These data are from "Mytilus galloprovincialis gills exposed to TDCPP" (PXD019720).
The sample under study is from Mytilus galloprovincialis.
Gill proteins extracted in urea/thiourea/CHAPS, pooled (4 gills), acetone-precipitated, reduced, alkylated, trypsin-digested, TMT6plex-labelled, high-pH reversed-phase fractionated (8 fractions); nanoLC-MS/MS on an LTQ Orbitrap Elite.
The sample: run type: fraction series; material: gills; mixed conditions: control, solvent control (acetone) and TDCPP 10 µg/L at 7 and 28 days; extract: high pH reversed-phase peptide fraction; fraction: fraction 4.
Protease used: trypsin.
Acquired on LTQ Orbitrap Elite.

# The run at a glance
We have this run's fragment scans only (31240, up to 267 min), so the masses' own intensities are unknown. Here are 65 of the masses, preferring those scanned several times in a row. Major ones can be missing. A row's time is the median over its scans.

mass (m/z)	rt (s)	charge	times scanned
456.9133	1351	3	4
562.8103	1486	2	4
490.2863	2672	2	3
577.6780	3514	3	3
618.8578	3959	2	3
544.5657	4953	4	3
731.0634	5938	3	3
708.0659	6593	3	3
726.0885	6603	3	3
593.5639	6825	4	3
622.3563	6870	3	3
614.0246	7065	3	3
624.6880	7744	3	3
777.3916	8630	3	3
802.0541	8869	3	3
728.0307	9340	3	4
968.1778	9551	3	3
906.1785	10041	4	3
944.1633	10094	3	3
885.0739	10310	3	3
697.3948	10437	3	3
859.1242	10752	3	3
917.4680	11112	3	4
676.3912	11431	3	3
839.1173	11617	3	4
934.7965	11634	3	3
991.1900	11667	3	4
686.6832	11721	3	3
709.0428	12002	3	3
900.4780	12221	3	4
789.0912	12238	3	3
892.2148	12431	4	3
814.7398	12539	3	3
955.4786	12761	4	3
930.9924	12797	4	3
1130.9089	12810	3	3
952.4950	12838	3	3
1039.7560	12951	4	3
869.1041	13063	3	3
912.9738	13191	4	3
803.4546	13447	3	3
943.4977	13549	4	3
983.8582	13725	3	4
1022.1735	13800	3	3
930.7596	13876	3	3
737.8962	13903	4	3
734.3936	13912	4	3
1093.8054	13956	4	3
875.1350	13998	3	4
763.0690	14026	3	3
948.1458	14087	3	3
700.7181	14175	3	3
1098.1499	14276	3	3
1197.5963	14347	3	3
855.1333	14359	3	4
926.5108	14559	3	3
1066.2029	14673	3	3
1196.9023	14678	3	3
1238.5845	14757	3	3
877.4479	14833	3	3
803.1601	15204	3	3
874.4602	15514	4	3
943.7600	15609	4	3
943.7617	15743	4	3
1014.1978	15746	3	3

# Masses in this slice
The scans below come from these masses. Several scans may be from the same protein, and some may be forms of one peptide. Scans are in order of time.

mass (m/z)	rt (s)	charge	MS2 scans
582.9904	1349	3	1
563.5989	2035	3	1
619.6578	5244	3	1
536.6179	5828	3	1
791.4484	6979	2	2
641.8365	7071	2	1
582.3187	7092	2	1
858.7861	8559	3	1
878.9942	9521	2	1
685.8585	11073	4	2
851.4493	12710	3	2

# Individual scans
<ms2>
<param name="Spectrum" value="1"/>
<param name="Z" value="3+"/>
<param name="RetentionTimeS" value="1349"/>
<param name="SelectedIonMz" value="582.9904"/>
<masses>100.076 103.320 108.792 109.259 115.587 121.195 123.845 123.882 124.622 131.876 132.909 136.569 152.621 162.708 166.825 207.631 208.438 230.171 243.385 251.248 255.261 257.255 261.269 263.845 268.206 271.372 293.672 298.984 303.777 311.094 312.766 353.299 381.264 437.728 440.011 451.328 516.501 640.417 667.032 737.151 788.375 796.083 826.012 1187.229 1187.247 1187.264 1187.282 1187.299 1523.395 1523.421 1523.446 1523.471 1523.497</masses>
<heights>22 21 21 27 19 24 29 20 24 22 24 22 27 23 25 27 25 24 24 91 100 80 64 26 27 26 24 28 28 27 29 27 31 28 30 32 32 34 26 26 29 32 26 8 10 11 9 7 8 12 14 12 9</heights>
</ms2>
Likeliest peptide: unassigned

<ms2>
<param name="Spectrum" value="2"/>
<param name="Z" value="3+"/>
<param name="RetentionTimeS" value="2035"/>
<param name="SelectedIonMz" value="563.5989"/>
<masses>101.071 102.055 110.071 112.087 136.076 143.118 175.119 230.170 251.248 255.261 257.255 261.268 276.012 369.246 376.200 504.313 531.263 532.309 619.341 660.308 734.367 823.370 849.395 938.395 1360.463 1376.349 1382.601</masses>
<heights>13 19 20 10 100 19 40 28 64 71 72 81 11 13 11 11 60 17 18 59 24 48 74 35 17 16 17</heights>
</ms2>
Likeliest peptide: (+229.16)-RYSDDYENNQR, probability 99%
Protein: Mitochondria-eating protein (MGAL_10B062351, A0A8B6E895)
What each peak is:
imm Q	101.071
imm E	102.055
imm R-NH3	112.087
imm Y	136.076
y1	175.119
tag ion	230.170
b4^2+	376.200
y4	531.263
b2-NH3	532.309
b3-NH3	619.341
y5	660.308
b4-NH3	734.367
y6	823.370
b5-NH3	849.395
y7	938.395

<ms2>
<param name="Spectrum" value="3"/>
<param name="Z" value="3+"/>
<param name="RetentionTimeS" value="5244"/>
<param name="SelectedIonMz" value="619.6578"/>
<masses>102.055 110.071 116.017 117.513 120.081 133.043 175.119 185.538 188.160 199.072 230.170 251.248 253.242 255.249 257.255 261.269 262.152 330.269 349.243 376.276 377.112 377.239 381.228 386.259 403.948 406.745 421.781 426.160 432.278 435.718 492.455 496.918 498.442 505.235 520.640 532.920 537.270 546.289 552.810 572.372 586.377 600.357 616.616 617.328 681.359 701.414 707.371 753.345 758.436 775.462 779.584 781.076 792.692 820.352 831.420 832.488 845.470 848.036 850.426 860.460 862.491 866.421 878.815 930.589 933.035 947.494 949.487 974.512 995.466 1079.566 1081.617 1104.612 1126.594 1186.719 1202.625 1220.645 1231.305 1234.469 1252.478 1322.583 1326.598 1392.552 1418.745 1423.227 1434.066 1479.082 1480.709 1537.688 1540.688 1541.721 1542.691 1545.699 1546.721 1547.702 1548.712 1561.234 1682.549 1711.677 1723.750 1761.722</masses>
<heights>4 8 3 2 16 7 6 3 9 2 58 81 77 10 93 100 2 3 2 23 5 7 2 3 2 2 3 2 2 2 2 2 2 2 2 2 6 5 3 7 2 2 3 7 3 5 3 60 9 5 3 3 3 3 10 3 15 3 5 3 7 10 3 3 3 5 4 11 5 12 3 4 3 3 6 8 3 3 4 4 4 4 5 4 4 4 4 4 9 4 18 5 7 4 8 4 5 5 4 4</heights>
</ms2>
Likeliest peptide: (+229.16)-FC(+57.02)TDIESGEGRK(+229.16), probability 99%
Protein: Golgi apparatus protein 1 (MGAL_10B091160, A0A8B6HJY5)
What each peak is:
imm E	102.055
imm F	120.081
imm C(cam)	133.043
tag ion	230.170
a1	349.243
y1	376.276
int. C(+57.02)TD	377.112
b1	377.239
b2	537.270
y8^2+	552.810
y3-NH3	572.372
y4-NH3	701.414
b4	753.345
y5-NH3	758.436
y5	775.462
y6-NH3	845.470
y6	862.491
b5	866.421
y7-NH3	974.512
b6	995.466
y8	1104.612
y9-NH3	1202.625
y11	1480.709

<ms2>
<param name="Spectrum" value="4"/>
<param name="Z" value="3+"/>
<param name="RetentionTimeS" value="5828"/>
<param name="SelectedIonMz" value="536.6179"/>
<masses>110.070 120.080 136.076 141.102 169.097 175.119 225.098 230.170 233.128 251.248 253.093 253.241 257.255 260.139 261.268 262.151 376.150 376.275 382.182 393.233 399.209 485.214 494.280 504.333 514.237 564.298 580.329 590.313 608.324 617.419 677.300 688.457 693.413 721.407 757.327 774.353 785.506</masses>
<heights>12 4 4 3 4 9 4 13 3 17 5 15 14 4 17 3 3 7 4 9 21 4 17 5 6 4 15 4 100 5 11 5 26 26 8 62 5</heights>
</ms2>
Likeliest peptide: (+229.16)-YTNILPYDHSR, probability 99%
Protein: Mitochondria-eating protein (MGAL_10B062351, A0A8B6E895)
What each peak is:
imm H	110.070
imm Y	136.076
y1	175.119
int. HS	225.098
tag ion	230.170
int. DH	253.093
y2	262.151
int. PYD	376.150
y3-NH3	382.182
b1	393.233
y3	399.209
b2	494.280
y4	514.237
a3	580.329
b3-H2O	590.313
b3	608.324
y5	677.300
a4	693.413
b4	721.407
y6-NH3	757.327
y6	774.353

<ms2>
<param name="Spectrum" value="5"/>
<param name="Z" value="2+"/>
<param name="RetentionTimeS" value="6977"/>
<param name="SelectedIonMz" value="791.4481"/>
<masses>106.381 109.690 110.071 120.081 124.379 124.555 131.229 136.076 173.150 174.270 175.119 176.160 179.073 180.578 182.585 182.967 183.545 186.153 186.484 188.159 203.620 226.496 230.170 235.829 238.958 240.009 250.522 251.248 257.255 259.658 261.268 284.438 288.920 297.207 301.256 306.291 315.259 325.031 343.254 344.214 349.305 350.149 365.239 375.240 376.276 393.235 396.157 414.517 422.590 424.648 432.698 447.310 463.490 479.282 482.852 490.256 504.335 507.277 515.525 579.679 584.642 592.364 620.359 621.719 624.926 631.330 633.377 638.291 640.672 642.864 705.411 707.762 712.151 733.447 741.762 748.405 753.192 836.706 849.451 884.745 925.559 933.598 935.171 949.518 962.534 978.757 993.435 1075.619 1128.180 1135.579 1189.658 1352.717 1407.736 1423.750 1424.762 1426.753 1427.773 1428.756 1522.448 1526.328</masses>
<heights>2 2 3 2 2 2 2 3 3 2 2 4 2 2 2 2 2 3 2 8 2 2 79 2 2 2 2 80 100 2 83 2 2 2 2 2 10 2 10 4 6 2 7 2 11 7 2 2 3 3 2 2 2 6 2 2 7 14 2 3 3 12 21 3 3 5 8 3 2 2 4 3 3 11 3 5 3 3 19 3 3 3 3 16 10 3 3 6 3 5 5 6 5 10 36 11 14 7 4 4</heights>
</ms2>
Likeliest peptide: (+229.16)-YNLITDEGAK(+229.16), probability 99%
Protein: Uncharacterized protein (MGAL_10B026303, A0A8B6DHB8)
What each peak is:
imm Y	136.076
tag ion	230.170
a1	365.239
y1	376.276
b1	393.235
y2	447.310
a2	479.282
y3	504.335
b2	507.277
a3	592.364
b3	620.359
y4	633.377
b4	733.447
y5	748.405
y6	849.451
b6	949.518
y7	962.534
y8	1075.619
b8	1135.579
y9	1189.658

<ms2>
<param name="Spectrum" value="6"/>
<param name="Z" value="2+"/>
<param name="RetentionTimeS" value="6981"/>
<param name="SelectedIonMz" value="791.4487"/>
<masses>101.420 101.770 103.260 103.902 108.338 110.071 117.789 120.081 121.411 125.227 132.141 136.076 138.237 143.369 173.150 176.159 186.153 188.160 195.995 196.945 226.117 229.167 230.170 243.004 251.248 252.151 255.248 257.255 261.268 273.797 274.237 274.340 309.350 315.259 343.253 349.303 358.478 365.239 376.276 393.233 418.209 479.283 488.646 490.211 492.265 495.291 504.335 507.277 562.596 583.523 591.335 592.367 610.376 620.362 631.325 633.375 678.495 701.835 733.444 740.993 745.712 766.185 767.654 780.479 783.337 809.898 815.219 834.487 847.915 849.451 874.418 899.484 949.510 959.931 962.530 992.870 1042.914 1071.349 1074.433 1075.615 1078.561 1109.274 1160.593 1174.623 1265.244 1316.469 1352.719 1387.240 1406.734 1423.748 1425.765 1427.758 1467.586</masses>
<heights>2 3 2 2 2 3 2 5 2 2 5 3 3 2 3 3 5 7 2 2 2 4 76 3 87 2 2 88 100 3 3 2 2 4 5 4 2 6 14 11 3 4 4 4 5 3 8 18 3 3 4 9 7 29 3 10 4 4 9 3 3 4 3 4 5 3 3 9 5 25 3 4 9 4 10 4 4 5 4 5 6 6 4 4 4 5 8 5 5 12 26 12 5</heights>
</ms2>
The same precursor as scan 5 and at about the same time. The peaks in common include scan 5's b4, b6, y1, y3, y4, y6, y7 and y8.
Likeliest peptide: (+229.16)-YNLITDEGAK(+229.16), probability 99%
Protein: Uncharacterized protein (MGAL_10B026303, A0A8B6DHB8)
What each peak is:
imm Y	136.076
tag ion	230.170
a1	365.239
y1	376.276
b1	393.233
a2	479.283
y3	504.335
b2	507.277
a3	592.367
b3	620.362
y4	633.375
b4	733.444
b5	834.487
y6	849.451
b6	949.510
y7	962.530
y8	1075.615
b7	1078.561

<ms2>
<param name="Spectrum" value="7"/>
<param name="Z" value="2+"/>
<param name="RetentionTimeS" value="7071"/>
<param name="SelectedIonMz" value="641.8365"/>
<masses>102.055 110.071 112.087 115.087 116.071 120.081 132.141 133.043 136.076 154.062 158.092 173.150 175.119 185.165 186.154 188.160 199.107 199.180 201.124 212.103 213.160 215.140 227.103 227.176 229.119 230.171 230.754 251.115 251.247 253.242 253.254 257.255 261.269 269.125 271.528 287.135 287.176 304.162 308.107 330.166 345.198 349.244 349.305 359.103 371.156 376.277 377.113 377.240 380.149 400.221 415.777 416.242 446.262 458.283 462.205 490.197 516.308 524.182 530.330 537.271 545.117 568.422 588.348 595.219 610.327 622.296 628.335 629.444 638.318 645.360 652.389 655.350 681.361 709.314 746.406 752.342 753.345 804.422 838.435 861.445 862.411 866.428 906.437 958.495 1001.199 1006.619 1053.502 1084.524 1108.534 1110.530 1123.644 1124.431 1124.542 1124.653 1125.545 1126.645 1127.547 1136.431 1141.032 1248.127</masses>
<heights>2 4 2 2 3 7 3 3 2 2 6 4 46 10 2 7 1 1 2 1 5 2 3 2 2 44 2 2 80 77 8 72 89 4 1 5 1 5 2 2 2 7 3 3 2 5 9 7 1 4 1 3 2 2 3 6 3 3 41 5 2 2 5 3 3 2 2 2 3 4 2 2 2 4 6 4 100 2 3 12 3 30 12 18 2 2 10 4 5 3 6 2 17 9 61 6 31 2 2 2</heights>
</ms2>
Likeliest peptide: (+229.16)-FC(+57.02)TDIIER, probability 99%
Protein: Golgi apparatus protein 1 (MGAL_10B091160, A0A8B6HJY5)
What each peak is:
imm E	102.055
imm R-NH3	112.087
imm F	120.081
imm C(cam)	133.043
y1-NH3	158.092
y1	175.119
tag ion	230.171
y2-NH3	287.135
y2	304.162
int. TDI	330.166
a1	349.244
int. C(+57.02)TD-H2O	359.103
int. C(+57.02)TD	377.113
b1	377.240
y3-NH3	400.221
int. C(+57.02)TDI	490.197
y4	530.330
b2	537.271
a3	610.327
y5-NH3	628.335
b3	638.318
y5	645.360
y6	746.406
b4	753.345
a5	838.435
b5	866.428
y7	906.437

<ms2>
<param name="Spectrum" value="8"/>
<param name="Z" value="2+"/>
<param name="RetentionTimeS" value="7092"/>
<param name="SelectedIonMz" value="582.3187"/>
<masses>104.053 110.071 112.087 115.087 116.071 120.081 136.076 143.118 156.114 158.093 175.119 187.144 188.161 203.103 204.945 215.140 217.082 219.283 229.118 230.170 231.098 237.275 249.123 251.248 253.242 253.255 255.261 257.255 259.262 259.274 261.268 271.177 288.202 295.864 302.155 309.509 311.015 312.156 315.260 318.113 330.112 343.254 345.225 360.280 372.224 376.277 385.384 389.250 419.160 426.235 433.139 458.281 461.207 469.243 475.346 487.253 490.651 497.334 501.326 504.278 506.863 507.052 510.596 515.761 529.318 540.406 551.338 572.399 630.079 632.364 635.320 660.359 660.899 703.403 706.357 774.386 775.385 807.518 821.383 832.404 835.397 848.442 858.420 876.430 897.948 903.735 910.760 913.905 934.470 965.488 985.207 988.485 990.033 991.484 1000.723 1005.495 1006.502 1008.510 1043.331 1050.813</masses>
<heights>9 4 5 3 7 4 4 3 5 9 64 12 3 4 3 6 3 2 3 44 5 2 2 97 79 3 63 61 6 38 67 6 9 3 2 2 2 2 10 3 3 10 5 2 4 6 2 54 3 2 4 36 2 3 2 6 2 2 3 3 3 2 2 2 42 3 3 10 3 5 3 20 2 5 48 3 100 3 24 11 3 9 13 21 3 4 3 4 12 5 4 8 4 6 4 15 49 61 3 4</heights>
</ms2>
Likeliest peptide: (+229.16)-LDAMDTLR, probability 99%
Protein: Mitochondria-eating protein (MGAL_10B062351, A0A8B6E895)
What each peak is:
imm M	104.053
imm R-NH3	112.087
y1-NH3	158.093
y1	175.119
tag ion	230.170
y2-NH3	271.177
y2	288.202
a1	315.260
int. DAM	318.113
b1	343.254
y3-NH3	372.224
y3	389.250
int. AMDT	419.160
int. DAMD	433.139
b2	458.281
int. MDTL	461.207
y4-NH3	487.253
a3	501.326
y4	504.278
b3	529.318
a4	632.364
y5	635.320
b4	660.359
y6	706.357
b5	775.385
y7	821.383
a6	848.442
b6-H2O	858.420
b6	876.430

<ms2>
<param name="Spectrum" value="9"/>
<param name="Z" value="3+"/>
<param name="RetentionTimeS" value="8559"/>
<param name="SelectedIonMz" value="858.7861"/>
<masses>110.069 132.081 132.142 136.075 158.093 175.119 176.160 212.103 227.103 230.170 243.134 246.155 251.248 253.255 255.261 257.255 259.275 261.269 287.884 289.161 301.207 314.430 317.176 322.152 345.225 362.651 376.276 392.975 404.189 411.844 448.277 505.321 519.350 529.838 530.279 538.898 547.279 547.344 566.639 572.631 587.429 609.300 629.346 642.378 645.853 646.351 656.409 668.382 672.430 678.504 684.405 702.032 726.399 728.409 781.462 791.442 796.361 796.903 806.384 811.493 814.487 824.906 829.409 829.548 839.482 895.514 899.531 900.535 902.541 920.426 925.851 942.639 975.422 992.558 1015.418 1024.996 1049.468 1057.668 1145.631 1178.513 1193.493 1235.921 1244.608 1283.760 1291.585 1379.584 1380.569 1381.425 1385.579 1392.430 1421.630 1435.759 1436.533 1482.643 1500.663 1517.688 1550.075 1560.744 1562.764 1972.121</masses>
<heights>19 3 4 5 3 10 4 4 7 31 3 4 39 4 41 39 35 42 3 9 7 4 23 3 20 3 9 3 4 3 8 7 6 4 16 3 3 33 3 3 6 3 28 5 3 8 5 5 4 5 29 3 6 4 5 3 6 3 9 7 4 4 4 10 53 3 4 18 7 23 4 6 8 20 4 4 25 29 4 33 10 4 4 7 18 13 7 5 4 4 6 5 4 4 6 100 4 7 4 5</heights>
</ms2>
Likeliest peptide: (+229.16)-K(+229.16)IELDPEIEENC(+57.02)VSDLGR, probability 99%
Protein: Golgi apparatus protein 1 (MGAL_10B091160, A0A8B6HJY5)
What each peak is:
y1-NH3	158.093
y1	175.119
tag ion	230.170
y3	345.225
y5	547.279
b1	587.429
b7^2+	642.378
y6	646.351
y7	806.384
b3	829.548
y8	920.426
b4	942.639
y9	1049.468
b5	1057.668
y10	1178.513
b7	1283.760
y11	1291.585
y13-NH3	1500.663
y13	1517.688

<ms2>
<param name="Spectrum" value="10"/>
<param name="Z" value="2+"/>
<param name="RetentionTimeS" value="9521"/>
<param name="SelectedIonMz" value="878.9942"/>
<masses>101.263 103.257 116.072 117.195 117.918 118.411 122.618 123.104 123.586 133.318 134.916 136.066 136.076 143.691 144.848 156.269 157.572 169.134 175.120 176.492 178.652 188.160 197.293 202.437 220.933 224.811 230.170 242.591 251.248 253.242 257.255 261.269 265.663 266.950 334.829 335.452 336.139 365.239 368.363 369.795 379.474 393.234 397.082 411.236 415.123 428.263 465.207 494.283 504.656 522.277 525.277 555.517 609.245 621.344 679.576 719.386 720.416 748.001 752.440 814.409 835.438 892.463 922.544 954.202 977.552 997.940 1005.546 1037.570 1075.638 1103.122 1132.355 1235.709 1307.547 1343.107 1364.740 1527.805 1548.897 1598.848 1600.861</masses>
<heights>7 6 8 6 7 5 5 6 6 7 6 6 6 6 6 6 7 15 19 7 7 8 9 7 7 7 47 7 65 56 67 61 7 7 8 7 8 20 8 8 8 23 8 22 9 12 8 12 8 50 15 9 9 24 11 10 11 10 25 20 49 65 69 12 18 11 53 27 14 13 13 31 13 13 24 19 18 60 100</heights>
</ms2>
Likeliest peptide: (+229.16)-YEVVDGLPLNPVGR, probability 99%
Protein: ADP-ribose pyrophosphatase (MGAL_10B033370, A0A8B6BNP6)
What each peak is:
imm Y	136.076
y1	175.120
tag ion	230.170
a1	365.239
b1	393.234
y4-NH3	411.236
y4	428.263
a2	494.283
b2	522.277
y5-NH3	525.277
b3	621.344
b4	720.416
y7	752.440
b5	835.438
b6	892.463
y9	922.544
a7	977.552
b7	1005.546
y10	1037.570
y12	1235.709
y13	1364.740

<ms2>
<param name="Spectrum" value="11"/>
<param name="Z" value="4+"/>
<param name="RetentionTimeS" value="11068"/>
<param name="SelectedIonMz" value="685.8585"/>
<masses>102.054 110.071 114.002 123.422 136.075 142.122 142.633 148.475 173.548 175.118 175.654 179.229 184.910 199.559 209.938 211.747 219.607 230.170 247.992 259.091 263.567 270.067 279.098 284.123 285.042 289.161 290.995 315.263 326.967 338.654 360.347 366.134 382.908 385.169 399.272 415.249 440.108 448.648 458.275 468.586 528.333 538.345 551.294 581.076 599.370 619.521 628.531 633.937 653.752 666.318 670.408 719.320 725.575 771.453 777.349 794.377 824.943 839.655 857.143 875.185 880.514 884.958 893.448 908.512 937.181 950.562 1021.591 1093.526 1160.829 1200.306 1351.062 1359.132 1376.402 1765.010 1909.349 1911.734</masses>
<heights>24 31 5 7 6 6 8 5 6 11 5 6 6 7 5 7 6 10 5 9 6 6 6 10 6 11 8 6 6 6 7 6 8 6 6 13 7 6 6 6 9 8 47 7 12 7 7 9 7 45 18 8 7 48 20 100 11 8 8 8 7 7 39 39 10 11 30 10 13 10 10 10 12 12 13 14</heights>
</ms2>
Likeliest peptide: (+229.16)-ANLAATHIGPETLEEAVQDYVNR, probability 99%
Protein: Mitochondria-eating protein (MGAL_10B062351, A0A8B6E895)
What each peak is:
imm E	102.054
imm H	110.071
imm Y	136.075
y1	175.118
tag ion	230.170
int. EE	259.091
int. DY	279.098
int. GPE	284.123
y2	289.161
int. GPET	385.169
b2	415.249
b3	528.333
y4	551.294
b4	599.370
y5	666.318
b5	670.408
b6	771.453
y6-NH3	777.349
y6	794.377
a7	880.514
y7	893.448
b7	908.512
b8	1021.591
y9	1093.526

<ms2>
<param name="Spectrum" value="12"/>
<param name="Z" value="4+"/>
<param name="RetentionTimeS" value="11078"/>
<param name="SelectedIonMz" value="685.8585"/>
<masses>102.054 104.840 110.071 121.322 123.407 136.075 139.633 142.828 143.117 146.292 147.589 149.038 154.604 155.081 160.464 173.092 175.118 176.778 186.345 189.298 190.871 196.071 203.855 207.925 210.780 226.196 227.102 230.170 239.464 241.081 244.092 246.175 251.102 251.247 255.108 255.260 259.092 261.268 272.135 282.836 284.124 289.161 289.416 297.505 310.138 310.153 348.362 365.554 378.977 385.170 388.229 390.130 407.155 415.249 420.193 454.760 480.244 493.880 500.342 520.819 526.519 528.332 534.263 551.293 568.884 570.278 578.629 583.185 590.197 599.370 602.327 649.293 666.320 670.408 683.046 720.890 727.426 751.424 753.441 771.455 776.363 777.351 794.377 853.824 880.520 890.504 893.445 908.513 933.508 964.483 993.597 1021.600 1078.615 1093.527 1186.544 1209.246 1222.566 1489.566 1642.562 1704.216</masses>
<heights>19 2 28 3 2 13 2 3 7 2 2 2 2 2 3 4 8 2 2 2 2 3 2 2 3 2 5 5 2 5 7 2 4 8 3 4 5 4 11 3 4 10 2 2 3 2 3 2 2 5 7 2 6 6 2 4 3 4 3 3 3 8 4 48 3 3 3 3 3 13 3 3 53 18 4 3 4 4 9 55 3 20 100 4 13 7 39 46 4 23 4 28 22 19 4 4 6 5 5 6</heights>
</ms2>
Same precursor as scan 11 and at about the same time. The peaks in common include scan 11's b8, y1, y2, y4, y5, y6, y7 and y9.
Likeliest peptide: (+229.16)-ANLAATHIGPETLEEAVQDYVNR, probability 99%
Protein: Mitochondria-eating protein (MGAL_10B062351, A0A8B6E895)
What each peak is:
imm E	102.054
imm H	110.071
imm Y	136.075
int. GP	155.081
int. AT	173.092
y1	175.118
int. PE	227.102
tag ion	230.170
int. EE-H2O	241.081
int. QD	244.092
int. EE	259.092
y2-NH3	272.135
int. GPE	284.124
y2	289.161
int. ATH	310.153
int. GPET	385.170
y3	388.229
int. QDY	407.155
b2	415.249
b7^2+	454.760
a3	500.342
b3	528.332
y4-NH3	534.263
y4	551.293
int. PETLE	570.278
b4	599.370
y5-NH3	649.293
y5	666.320
b5	670.408
b6-H2O	753.441
b6	771.455
y6-H2O	776.363
y6-NH3	777.351
y6	794.377
a7	880.520
b7-H2O	890.504
y7	893.445
b7	908.513
y8	964.483
a8	993.597
b8	1021.600
b9	1078.615
y9	1093.527
y10	1222.566

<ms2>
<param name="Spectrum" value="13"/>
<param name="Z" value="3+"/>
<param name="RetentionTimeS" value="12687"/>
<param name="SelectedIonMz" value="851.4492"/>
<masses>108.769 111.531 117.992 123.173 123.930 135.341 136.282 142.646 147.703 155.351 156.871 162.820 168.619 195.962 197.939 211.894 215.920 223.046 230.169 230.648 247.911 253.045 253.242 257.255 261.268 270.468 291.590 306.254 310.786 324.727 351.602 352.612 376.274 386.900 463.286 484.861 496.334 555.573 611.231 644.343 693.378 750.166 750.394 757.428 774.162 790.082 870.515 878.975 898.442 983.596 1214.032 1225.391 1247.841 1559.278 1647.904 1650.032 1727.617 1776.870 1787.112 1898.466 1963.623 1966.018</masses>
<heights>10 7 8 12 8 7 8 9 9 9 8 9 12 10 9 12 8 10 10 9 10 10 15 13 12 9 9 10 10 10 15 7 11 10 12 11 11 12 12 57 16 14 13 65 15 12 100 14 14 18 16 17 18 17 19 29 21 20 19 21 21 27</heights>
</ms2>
Likeliest peptide: (+229.16)-AVEDLLLEADVGSNFQMDK(+229.16), probability 85%
Protein: Golgi apparatus protein 1 (MGAL_10B091160, A0A8B6HJY5)
What each peak is:
tag ion	230.169
y1	376.274
b4	644.343
y4	750.394
b5	757.428
b6	870.515
b7	983.596

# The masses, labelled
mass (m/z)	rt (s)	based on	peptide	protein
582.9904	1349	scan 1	unknown	-
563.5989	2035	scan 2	(+229.16)-RYSDDYENNQR	Mitochondria-eating protein (A0A8B6E895)
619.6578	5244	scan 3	(+229.16)-FC(+57.02)TDIESGEGRK(+229.16)	Golgi apparatus protein 1 (A0A8B6HJY5)
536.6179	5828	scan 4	(+229.16)-YTNILPYDHSR	Mitochondria-eating protein (A0A8B6E895)
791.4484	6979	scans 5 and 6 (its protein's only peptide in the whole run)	(+229.16)-YNLITDEGAK(+229.16)	Uncharacterized protein (A0A8B6DHB8) (rests on one peptide)
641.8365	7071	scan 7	(+229.16)-FC(+57.02)TDIIER	Golgi apparatus protein 1 (A0A8B6HJY5)
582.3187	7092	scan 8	(+229.16)-LDAMDTLR	Mitochondria-eating protein (A0A8B6E895)
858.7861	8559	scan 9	(+229.16)-K(+229.16)IELDPEIEENC(+57.02)VSDLGR	Golgi apparatus protein 1 (A0A8B6HJY5)
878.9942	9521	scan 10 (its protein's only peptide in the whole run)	(+229.16)-YEVVDGLPLNPVGR	ADP-ribose pyrophosphatase (A0A8B6BNP6) (rests on one peptide)
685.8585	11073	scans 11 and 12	(+229.16)-ANLAATHIGPETLEEAVQDYVNR	Mitochondria-eating protein (A0A8B6E895)
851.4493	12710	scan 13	(+229.16)-AVEDLLLEADVGSNFQMDK(+229.16)	Golgi apparatus protein 1 (A0A8B6HJY5)

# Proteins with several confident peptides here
- Scans 2, 4, 8, 11 and 12: 4 peptides of Mitochondria-eating protein (MGAL_10B062351, A0A8B6E895). These scans cover residues 334-352, 378-400 and 538-548 of its 810 residues.
- Scans 3, 7, 9 and 13: 4 peptides of Golgi apparatus protein 1 (MGAL_10B091160, A0A8B6HJY5). These scans cover residues 485-503, 632-649, 952-959 and 1101-1112 of its 1202 residues.